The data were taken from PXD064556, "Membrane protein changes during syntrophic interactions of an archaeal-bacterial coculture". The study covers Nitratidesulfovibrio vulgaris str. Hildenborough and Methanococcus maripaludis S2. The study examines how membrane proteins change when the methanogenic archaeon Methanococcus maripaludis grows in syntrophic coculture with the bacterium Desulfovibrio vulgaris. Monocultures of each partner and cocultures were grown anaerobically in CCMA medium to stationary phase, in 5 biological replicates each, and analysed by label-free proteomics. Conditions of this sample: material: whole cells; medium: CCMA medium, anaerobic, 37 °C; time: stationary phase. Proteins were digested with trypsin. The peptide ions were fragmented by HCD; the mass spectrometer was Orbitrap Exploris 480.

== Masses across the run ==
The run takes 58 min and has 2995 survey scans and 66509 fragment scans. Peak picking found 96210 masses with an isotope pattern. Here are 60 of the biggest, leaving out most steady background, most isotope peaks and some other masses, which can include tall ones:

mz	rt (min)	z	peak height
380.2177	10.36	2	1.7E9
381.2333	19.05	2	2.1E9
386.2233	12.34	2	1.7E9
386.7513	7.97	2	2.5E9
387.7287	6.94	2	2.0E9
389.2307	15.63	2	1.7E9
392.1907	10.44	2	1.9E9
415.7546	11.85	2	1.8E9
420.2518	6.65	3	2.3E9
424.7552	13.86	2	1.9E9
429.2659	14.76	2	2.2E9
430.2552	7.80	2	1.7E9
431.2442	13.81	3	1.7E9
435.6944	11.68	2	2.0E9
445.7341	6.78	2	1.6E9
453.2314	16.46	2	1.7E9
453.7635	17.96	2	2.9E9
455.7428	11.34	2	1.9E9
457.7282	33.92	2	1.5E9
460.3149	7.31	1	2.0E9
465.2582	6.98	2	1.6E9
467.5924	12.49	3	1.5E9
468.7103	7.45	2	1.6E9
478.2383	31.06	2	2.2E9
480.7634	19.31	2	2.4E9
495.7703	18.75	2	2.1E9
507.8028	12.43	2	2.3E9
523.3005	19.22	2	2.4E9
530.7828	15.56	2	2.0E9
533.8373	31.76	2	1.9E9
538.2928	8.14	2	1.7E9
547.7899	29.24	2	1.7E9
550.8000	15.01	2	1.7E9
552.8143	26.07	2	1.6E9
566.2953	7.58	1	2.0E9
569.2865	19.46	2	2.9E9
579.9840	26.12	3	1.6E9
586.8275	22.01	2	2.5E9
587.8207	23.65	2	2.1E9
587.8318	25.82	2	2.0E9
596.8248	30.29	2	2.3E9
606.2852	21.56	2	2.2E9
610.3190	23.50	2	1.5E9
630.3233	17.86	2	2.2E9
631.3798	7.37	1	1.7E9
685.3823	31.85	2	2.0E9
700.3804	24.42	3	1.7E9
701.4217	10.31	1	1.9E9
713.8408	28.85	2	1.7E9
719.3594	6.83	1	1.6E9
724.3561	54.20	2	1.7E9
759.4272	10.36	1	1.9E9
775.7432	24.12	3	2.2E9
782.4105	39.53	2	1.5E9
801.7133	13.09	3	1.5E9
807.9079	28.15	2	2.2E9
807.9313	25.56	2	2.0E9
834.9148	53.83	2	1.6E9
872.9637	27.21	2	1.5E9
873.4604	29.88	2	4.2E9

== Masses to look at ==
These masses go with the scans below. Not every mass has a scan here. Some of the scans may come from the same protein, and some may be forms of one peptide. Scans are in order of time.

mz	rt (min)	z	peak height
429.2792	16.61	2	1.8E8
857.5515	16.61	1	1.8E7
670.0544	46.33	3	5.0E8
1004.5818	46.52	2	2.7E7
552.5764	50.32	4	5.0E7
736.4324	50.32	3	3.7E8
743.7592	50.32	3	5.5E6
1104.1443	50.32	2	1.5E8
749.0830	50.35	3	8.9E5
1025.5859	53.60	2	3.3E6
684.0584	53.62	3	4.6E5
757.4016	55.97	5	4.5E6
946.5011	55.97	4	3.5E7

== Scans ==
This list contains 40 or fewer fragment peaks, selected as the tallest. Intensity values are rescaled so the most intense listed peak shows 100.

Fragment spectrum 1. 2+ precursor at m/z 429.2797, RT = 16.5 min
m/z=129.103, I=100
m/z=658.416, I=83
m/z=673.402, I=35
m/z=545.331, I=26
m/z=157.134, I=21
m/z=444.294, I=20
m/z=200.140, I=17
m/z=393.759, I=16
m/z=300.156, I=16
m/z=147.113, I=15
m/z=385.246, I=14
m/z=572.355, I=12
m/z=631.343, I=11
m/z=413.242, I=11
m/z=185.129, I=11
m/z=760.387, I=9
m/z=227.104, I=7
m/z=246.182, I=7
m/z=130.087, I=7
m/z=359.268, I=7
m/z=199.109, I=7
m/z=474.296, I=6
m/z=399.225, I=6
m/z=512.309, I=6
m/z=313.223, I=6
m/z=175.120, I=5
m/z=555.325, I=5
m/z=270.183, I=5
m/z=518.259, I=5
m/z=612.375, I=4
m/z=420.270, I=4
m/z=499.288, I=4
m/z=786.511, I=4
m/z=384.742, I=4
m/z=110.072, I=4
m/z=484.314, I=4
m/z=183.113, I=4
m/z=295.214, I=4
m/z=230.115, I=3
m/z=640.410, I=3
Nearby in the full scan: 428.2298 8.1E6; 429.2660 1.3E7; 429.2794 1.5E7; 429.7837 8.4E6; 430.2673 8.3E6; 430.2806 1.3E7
Proposed peptides:
#1 AKLADLVK (confidence 99%)
From: Pyruvate:ferredoxin oxidoreductase (poR, Q726T1, Nitratidesulfovibrio vulgaris)
Ions assigned: 129.10 y1-H2O; 130.09 y1-NH3; 147.11 y1; 157.13 int. LA-CO; 183.11 b2-NH3; 185.13 int. LA; 200.14 b2; 246.18 y2; 295.21 b3-H2O; 300.16 int. LAD; 313.22 b3; 359.27 y3; 385.25 y7-NH3^2; 393.76 y7^2; 399.23 int. ADLV; 413.24 int. LADL; 420.27 prec-H2O^2; 474.30 y4; 499.29 b5; 545.33 y5; 612.38 b6; 640.41 y6-H2O; 658.42 y6; 786.51 y7

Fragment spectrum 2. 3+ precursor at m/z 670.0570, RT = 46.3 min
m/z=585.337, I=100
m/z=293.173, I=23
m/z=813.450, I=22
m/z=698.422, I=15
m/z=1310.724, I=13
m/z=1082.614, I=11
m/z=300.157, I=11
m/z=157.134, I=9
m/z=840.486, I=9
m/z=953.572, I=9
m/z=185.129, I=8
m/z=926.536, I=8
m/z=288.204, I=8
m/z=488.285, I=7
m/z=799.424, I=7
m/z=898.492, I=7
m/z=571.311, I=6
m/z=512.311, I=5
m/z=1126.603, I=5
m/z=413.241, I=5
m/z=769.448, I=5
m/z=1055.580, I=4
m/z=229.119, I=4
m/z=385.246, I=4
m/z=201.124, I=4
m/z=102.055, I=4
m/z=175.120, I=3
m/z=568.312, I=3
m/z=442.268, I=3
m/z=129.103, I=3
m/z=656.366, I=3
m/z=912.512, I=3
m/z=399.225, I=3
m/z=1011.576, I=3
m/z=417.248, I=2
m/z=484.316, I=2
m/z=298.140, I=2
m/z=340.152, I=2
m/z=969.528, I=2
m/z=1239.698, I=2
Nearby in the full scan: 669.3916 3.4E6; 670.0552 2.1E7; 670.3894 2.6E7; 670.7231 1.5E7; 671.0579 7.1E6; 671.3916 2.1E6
Proposed peptides:
#1 LADLVKEALELDIPAELR (confidence 99%)
From: Pyruvate:ferredoxin oxidoreductase (poR, Q726T1, Nitratidesulfovibrio vulgaris)
Ions assigned: 102.06 E immonium; 157.13 a2; 175.12 y1; 185.13 b2; 201.12 int. DL-CO; 229.12 int. DL; 288.20 y2; 293.17 y5^2; 298.14 int. PAE; 300.16 b3; 385.25 a4; 399.23 int. ADLV; 413.24 b4; 417.25 y3; 442.27 int. KEAL; 484.32 a5; 488.29 y4; 512.31 b5; 568.31 y5-NH3; 585.34 y5; 698.42 y6; 769.45 b7; 813.45 y7; 840.49 b8; 912.51 y16^2; 926.54 y8; 953.57 b9; 1055.58 y9; 1082.61 b10; 1239.70 y11; 1310.72 b12

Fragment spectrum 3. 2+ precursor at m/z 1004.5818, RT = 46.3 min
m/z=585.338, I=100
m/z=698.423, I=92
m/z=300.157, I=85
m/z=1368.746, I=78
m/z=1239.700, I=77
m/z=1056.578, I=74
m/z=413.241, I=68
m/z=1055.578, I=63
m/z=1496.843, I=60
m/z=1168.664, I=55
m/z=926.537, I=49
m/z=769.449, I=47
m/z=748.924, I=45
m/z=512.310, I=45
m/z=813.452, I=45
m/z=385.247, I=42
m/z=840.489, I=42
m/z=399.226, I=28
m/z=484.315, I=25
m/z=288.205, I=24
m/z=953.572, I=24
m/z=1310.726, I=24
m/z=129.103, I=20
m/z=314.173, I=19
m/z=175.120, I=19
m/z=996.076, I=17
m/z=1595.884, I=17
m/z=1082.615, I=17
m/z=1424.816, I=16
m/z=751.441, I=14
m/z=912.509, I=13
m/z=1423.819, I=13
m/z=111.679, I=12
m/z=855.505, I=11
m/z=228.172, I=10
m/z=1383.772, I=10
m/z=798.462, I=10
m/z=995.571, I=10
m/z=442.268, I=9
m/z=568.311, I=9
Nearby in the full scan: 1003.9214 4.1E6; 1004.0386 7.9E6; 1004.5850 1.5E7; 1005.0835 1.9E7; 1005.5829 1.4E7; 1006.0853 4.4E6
Same neutral mass as scan 2, at another charge and at about the same time. Shared peaks include that scan's y2, y5, y6, y7, y8, y9, y11 and y16^2.
Proposed peptides:
#1 LADLVKEALELDIPAELR (confidence 99%)
From: Pyruvate:ferredoxin oxidoreductase (poR, Q726T1, Nitratidesulfovibrio vulgaris)
Ions assigned: 175.12 y1; 228.17 int. VK; 288.21 y2; 300.16 b3; 314.17 int. EAL; 385.25 a4; 399.23 int. ADLV; 413.24 b4; 442.27 int. KEAL; 484.32 a5; 512.31 b5; 568.31 y5-NH3; 585.34 y5; 698.42 y6; 748.92 y13^2; 751.44 b7-H2O; 769.45 b7; 798.46 y14^2; 813.45 y7; 840.49 b8; 912.51 y16^2; 926.54 y8; 953.57 b9; 995.57 prec-H2O^2; 996.08 prec-H2O^2 M+1; 1055.58 y9; 1056.58 y9 M+1; 1082.62 b10; 1168.66 y10; 1239.70 y11; 1310.73 b12; 1368.75 y12; 1423.82 b13; 1424.82 b13 M+1; 1496.84 y13

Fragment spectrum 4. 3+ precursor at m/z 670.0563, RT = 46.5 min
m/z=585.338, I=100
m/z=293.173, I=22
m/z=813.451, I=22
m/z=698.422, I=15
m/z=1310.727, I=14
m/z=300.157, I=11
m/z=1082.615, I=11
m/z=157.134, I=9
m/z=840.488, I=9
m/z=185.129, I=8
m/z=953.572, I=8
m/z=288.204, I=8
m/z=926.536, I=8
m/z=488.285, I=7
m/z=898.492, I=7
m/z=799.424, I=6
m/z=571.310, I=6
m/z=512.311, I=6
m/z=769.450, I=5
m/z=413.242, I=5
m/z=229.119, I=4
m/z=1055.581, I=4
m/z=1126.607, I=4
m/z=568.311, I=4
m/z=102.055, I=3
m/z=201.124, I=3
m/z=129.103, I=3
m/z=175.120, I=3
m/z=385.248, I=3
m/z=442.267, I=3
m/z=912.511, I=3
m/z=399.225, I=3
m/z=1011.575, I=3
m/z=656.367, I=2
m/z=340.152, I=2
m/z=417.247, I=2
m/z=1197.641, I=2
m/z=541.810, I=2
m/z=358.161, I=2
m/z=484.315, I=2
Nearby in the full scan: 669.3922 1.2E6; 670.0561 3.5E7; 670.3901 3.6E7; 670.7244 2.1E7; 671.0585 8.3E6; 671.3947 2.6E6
Same neutral mass as scan 3, in a different charge state and at about the same time. Recurring here: scan 3's y1, y2, y5, y6, y7, y8, y9 and y16^2.
Proposed peptides:
#1 LADLVKEALELDIPAELR (confidence 99%)
From: Pyruvate:ferredoxin oxidoreductase (poR, Q726T1, Nitratidesulfovibrio vulgaris)
Ions assigned: 102.06 E immonium; 157.13 a2; 175.12 y1; 185.13 b2; 201.12 int. DL-CO; 229.12 int. DL; 288.20 y2; 293.17 y5^2; 300.16 b3; 340.15 int. ELD-H2O; 358.16 int. ELD; 385.25 a4; 399.23 int. ADLV; 413.24 b4; 417.25 y3; 442.27 int. KEAL; 484.32 a5; 488.29 y4; 512.31 b5; 541.81 b10^2; 568.31 y5-NH3; 585.34 y5; 698.42 y6; 769.45 b7; 813.45 y7; 840.49 b8; 912.51 y16^2; 926.54 y8; 953.57 b9; 1055.58 y9; 1082.62 b10; 1310.73 b12

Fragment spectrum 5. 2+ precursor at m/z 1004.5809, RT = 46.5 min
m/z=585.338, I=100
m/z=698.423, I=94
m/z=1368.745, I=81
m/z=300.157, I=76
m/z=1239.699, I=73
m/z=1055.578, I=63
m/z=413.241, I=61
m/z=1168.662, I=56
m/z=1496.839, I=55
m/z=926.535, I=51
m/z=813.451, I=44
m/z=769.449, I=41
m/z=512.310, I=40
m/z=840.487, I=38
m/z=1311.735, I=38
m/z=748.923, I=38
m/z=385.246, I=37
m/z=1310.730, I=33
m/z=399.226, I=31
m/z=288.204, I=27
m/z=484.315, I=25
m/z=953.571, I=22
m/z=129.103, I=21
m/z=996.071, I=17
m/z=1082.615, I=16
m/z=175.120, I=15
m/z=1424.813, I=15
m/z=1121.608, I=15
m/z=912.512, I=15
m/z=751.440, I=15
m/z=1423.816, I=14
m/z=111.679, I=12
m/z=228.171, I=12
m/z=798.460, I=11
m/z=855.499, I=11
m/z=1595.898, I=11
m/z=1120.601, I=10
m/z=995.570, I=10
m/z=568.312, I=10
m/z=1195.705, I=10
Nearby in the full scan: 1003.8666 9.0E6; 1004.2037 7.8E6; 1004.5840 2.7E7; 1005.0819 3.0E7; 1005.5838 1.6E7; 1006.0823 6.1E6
The same neutral mass as scan 4, in a different charge state and at about the same time. Recurring here: scan 4's y1, y2, y5, y6, y7, y8, y9 and y16^2.
Proposed peptides:
#1 LADLVKEALELDIPAELR (confidence 99%)
From: Pyruvate:ferredoxin oxidoreductase (poR, Q726T1, Nitratidesulfovibrio vulgaris)
Ions assigned: 175.12 y1; 228.17 int. VK; 288.20 y2; 300.16 b3; 385.25 a4; 399.23 int. ADLV; 413.24 b4; 484.32 a5; 512.31 b5; 568.31 y5-NH3; 585.34 y5; 698.42 y6; 748.92 y13^2; 751.44 b7-H2O; 769.45 b7; 798.46 y14^2; 813.45 y7; 840.49 b8; 912.51 y16^2; 926.54 y8; 953.57 b9; 995.57 prec-H2O^2; 996.07 prec-H2O^2 M+1; 1055.58 y9; 1082.62 b10; 1168.66 y10; 1195.71 b11; 1239.70 y11; 1310.73 b12; 1311.74 b12 M+1; 1368.75 y12; 1423.82 b13; 1424.81 b13 M+1; 1496.84 y13; 1595.90 y14

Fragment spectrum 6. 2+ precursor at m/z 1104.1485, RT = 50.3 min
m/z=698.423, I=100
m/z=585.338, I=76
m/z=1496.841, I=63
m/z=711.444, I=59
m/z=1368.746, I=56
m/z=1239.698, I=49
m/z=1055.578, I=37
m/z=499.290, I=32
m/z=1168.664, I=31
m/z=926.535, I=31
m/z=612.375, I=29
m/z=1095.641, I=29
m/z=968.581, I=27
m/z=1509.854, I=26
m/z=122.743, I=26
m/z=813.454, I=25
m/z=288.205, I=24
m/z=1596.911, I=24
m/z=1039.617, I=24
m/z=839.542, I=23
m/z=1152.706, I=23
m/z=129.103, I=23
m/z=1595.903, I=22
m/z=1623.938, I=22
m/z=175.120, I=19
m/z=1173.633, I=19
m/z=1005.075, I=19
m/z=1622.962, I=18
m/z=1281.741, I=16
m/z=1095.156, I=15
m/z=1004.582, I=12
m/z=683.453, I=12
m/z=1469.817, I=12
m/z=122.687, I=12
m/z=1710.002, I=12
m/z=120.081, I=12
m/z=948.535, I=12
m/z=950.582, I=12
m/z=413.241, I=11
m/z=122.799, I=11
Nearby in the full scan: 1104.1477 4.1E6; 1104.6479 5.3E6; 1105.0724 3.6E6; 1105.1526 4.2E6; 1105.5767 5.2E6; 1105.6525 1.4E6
Compared with scan 2, the neutral mass is about 199.13 Da heavier. Recurring here: that scan's y1, y2, y5, y6, y7, y8, y9 and y11. Moved by the same mass: scan 2's b3 to 499.29 (b5 here), b4 to 612.38 (b6 here), b5 to 711.44 (b7 here), b7 to 968.58 (b9 here), b8 to 1039.62 (b10 here).
Proposed peptides:
#1 AKLADLVKEALELDIPAELR (confidence 98%)
From: Pyruvate:ferredoxin oxidoreductase (poR, Q726T1, Nitratidesulfovibrio vulgaris)
Ions assigned: 175.12 y1; 288.21 y2; 413.24 int. LADL; 499.29 b5; 585.34 y5; 612.38 b6; 683.45 a7; 698.42 y6; 711.44 b7; 813.45 y7; 839.54 b8; 926.54 y8; 968.58 b9; 1004.58 y18^2; 1005.08 y18^2 M+1; 1039.62 b10; 1055.58 y9; 1152.71 b11; 1168.66 y10; 1239.70 y11; 1281.74 b12; 1368.75 y12; 1496.84 y13; 1509.85 b14; 1595.90 y14; 1596.91 y14 M+1

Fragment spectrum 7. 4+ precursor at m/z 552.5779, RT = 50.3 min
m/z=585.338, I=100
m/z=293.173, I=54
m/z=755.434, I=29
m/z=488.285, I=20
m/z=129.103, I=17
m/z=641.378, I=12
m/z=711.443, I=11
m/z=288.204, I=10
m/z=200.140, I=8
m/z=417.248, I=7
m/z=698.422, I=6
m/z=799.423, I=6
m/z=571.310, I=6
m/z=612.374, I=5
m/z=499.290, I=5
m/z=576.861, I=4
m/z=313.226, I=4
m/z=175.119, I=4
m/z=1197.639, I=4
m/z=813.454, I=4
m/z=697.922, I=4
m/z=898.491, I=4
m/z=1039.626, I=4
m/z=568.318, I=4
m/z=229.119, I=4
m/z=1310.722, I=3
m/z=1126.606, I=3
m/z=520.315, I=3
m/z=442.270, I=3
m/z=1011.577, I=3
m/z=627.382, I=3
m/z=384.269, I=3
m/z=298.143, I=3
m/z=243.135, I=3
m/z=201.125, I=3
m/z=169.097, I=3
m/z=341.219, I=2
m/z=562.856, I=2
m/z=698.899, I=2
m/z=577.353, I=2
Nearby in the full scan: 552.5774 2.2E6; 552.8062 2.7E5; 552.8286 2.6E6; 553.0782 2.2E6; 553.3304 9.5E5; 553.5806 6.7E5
The same neutral mass as scan 6, in a different charge state and at about the same time. Shared peaks include that scan's b6, b7, b10, y1, y2, y5, y6 and y7.
Proposed peptides:
#1 AKLADLVKEALELDIPAELR (confidence 99%)
From: Pyruvate:ferredoxin oxidoreductase (poR, Q726T1, Nitratidesulfovibrio vulgaris)
Ions assigned: 169.10 int. PA; 175.12 y1; 200.14 b2; 201.13 int. DL-CO; 229.12 int. DL; 243.14 int. LE; 288.20 y2; 293.17 y5^2; 298.14 int. PAE; 313.23 b3; 417.25 y3; 442.27 int. KEAL; 488.29 y4; 499.29 b5; 520.32 b10^2; 576.86 b11^2; 585.34 y5; 612.37 b6; 641.38 b12^2; 697.92 b13^2; 698.42 y6; 711.44 b7; 755.43 b14^2; 813.45 y7; 1039.63 b10

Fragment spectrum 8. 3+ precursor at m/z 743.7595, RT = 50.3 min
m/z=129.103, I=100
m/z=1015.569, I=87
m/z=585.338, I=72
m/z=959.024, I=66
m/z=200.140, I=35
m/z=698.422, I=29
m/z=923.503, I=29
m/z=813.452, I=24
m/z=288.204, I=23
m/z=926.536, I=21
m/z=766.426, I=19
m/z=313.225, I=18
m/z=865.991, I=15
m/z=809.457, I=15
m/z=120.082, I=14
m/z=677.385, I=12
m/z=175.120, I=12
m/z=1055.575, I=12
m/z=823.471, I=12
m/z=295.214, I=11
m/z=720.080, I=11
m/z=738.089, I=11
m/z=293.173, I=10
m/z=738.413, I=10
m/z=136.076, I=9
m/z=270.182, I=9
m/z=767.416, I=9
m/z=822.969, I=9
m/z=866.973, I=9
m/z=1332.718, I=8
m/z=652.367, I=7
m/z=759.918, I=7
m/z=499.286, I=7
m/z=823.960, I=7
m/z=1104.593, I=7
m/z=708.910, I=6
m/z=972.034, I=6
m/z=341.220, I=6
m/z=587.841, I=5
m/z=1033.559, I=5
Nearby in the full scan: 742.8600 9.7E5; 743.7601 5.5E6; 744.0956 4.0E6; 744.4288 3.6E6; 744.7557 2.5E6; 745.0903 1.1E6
Compared with scan 7, this peptide measures about 21.97 Da heavier. Shared peaks include that scan's b3, b5, y1, y2, y5, y5^2, y6 and y7. Shifted by that mass, divided by the ion's charge: that scan's b11^2 to 587.84, b12^2 to 652.37, b13^2 to 708.91, b14^2 to 766.43.
Proposed peptides:
#1 AKLADLVKEALELDIPAELR, carrying a sodium ion in place of a proton (+21.982 Da) at an undetermined site (confidence 90%)
From: Pyruvate:ferredoxin oxidoreductase (poR, Q726T1, Nitratidesulfovibrio vulgaris)
Ions assigned: 175.12 y1; 200.14 b2; 288.20 y2; 293.17 y5^2; 295.21 b3-H2O; 313.23 b3; 499.29 b5; 585.34 y5; 587.84 b11^2; 652.37 b12^2; 698.42 y6; 708.91 b13^2; 720.08 y19^3; 738.09 prec-NH3^3; 759.92 y13^2; 766.43 b14^2; 809.46 y14^2; 813.45 y7; 822.97 b15^2; 823.47 b15^2 M+1; 865.99 y15^2; 923.50 y16^2; 926.54 y8; 959.02 y17^2; 1015.57 y18^2; 1055.58 y9

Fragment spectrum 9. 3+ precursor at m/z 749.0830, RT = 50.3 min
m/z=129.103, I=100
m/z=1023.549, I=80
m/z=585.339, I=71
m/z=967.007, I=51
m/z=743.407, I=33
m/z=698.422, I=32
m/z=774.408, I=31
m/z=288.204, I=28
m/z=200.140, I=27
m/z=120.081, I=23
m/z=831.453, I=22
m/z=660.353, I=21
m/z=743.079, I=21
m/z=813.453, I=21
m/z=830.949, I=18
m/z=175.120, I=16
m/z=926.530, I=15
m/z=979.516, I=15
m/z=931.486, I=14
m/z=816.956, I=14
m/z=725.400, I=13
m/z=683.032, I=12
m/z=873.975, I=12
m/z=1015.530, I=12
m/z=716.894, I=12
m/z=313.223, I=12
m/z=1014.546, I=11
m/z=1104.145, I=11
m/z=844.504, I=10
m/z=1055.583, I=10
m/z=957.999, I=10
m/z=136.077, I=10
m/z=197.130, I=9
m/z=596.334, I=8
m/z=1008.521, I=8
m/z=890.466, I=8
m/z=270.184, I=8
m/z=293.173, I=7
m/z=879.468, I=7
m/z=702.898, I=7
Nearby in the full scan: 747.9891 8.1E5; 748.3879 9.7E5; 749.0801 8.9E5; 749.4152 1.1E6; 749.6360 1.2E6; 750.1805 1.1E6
Against scan 7, this peptide measures about 37.94 Da heavier. Shared peaks include that scan's b2, b3, y1, y2, y5, y5^2, y6 and y7. Moved by the same mass, divided by the ion's charge: that scan's b12^2 to 660.35, b13^2 to 716.89, b14^2 to 774.41.
Proposed peptides:
#1 AKLADLVKEALELDIPAELR, carrying a potassium ion in place of a proton (+37.956 Da) at an undetermined site (confidence 90%)
From: Pyruvate:ferredoxin oxidoreductase (poR, Q726T1, Nitratidesulfovibrio vulgaris)
Ions assigned: 175.12 y1; 200.14 b2; 288.20 y2; 293.17 y5^2; 313.22 b3; 585.34 y5; 660.35 b12^2; 698.42 y6; 716.89 b13^2; 725.40 y19^3; 743.08 prec-H2O^3; 743.41 prec-NH3^3; 774.41 b14^2; 813.45 y7; 830.95 b15^2; 831.45 b15^2 M+1; 873.98 y15^2; 879.47 b16^2; 926.53 y8; 931.49 y16^2; 958.00 y17-H2O^2; 967.01 y17^2; 979.52 b18^2; 1014.55 y18-H2O^2; 1023.55 y18^2; 1055.58 y9

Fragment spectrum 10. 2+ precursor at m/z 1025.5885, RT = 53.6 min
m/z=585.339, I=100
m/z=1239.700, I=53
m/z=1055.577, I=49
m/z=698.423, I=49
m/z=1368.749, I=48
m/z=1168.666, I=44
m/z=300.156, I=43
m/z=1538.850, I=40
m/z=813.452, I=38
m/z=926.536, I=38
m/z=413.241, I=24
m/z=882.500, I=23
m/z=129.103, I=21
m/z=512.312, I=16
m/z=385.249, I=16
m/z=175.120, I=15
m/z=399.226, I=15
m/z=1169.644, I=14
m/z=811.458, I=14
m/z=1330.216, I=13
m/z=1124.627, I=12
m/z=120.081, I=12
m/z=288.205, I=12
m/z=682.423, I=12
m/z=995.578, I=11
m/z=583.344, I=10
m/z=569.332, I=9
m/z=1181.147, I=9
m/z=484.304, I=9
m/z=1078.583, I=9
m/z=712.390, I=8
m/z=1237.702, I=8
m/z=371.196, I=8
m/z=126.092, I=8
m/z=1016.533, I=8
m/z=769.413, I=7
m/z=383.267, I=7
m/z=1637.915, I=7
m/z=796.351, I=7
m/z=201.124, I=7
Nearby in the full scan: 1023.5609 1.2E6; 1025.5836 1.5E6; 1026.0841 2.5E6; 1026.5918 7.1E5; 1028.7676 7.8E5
Against scan 2, the neutral mass is about 42.01 Da heavier. Shared peaks include that scan's y1, y2, y5, y6, y7, y8, y9 and y11. Shifted by that mass: scan 2's b7 to 811.46, b8 to 882.50, b9 to 995.58, b10 to 1124.63.
Proposed peptides:
#1 LADLVK[Acetyl]EALELDIPAELR (confidence 90%)
From: Pyruvate:ferredoxin oxidoreductase (poR, Q726T1, Nitratidesulfovibrio vulgaris)
Ions assigned: 126.09 K(ac)-NH3 immonium; 175.12 y1; 288.21 y2; 300.16 b3; 371.20 int. K[Acetyl]EA; 383.27 int. LVK[Acetyl]; 385.25 a4; 399.23 int. VK[Acetyl]E; 413.24 b4; 512.31 b5; 585.34 y5; 682.42 b6; 698.42 y6; 811.46 b7; 813.45 y7; 882.50 b8; 926.54 y8; 995.58 b9; 1055.58 y9; 1124.63 b10; 1168.67 y10; 1237.70 b11; 1239.70 y11; 1368.75 y12; 1538.85 y13; 1637.92 y14

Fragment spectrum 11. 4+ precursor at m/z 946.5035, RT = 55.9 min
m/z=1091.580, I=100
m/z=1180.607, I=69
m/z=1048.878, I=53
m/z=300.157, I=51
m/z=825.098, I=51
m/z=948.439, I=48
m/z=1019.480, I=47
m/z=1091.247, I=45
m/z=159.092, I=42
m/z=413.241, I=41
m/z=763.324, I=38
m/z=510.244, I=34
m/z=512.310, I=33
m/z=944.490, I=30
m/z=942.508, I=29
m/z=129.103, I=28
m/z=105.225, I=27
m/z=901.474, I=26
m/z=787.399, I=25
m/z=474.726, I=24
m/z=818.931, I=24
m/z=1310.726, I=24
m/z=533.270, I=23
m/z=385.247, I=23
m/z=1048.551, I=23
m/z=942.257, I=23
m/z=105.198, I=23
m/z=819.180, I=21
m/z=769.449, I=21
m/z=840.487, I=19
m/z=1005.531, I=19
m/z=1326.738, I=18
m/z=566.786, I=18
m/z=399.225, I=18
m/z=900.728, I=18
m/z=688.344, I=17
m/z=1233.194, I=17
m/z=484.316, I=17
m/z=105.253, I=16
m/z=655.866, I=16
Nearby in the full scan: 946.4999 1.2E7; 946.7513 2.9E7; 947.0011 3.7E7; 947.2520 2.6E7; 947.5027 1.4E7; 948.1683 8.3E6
Compared with scan 2, this peptide measures about 1774.84 Da heavier. Recurring here: that scan's b3, b4, b5, b7, b8 and b12.
Proposed peptides:
#1 LADLVKEALELDIPAELRAAFEGWLAGKDDAEASR (confidence 90%)
From: Pyruvate:ferredoxin oxidoreductase (poR, Q726T1, Nitratidesulfovibrio vulgaris)
Ions assigned: 159.09 W immonium; 300.16 b3; 385.25 a4; 399.23 int. ADLV; 413.24 b4; 474.73 y9^2; 484.32 a5; 510.24 y10^2; 512.31 b5; 533.27 y5; 566.79 y11^2; 655.87 b12^2; 688.34 y13^2; 763.32 y7; 769.45 b7; 787.40 y22^3; 825.10 y23^3; 840.49 b8; 948.44 y9; 1019.48 y10; 1310.73 b12

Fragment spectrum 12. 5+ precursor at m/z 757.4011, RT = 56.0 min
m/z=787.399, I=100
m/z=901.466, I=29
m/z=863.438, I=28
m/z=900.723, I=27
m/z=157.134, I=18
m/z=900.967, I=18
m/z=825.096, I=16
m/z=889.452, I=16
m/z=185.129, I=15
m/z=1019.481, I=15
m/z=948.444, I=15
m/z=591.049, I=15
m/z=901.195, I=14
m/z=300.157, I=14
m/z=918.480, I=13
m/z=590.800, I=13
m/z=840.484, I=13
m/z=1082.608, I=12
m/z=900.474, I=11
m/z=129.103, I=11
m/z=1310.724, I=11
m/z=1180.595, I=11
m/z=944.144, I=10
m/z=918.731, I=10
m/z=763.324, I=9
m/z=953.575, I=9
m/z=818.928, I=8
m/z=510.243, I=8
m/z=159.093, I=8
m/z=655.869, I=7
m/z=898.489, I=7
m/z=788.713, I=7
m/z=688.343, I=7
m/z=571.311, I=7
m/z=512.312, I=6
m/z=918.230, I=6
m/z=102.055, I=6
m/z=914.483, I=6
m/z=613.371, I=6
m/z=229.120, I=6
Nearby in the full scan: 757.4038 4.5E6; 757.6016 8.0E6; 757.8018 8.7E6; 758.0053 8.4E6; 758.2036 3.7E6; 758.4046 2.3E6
The same neutral mass as scan 11, in a different charge state and at about the same time. The peaks in common include that scan's b12^2, y7, y9, y10, y10^2, y13^2, y22^3 and y23^3.
Proposed peptides:
#1 LADLVKEALELDIPAELRAAFEGWLAGKDDAEASR (confidence 90%)
From: Pyruvate:ferredoxin oxidoreductase (poR, Q726T1, Nitratidesulfovibrio vulgaris)
Ions assigned: 102.06 E immonium; 157.13 a2; 159.09 W immonium; 185.13 b2; 229.12 int. DL; 300.16 b3; 510.24 y10^2; 512.31 b5; 655.87 b12^2; 688.34 y13^2; 763.32 y7; 787.40 y22^3; 825.10 y23^3; 840.48 b8; 863.44 y24^3; 944.14 y26^3; 948.44 y9; 953.58 b9; 1019.48 y10; 1082.61 b10; 1180.60 y22^2; 1310.72 b12

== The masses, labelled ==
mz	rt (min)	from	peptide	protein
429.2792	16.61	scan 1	AKLADLVK	poR
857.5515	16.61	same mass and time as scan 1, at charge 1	AKLADLVK	poR
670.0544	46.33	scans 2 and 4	LADLVKEALELDIPAELR	poR
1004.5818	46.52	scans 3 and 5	LADLVKEALELDIPAELR	poR
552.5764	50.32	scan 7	AKLADLVKEALELDIPAELR	poR
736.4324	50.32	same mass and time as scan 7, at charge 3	AKLADLVKEALELDIPAELR	poR
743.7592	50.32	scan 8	AKLADLVKEALELDIPAELR plus a sodium ion in place of a proton (+21.982 Da), site not determined	poR
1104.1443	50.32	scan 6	AKLADLVKEALELDIPAELR	poR
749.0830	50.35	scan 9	AKLADLVKEALELDIPAELR + a potassium ion in place of a proton (+37.956 Da) (site open)	poR
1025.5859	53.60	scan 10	LADLVK[Acetyl]EALELDIPAELR	poR
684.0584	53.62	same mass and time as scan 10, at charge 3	LADLVK[Acetyl]EALELDIPAELR	poR
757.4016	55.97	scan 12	LADLVKEALELDIPAELRAAFEGWLAGKDDAEASR	poR
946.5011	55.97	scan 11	LADLVKEALELDIPAELRAAFEGWLAGKDDAEASR	poR

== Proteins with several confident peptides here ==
- Scans 1, 2, 3, 4, 5, 6, 7, 8, 9, 10, 11 and 12: 4 peptides of Pyruvate:ferredoxin oxidoreductase (poR, Q726T1, Nitratidesulfovibrio vulgaris). These scans cover residues 888-924 of its 1215 residues.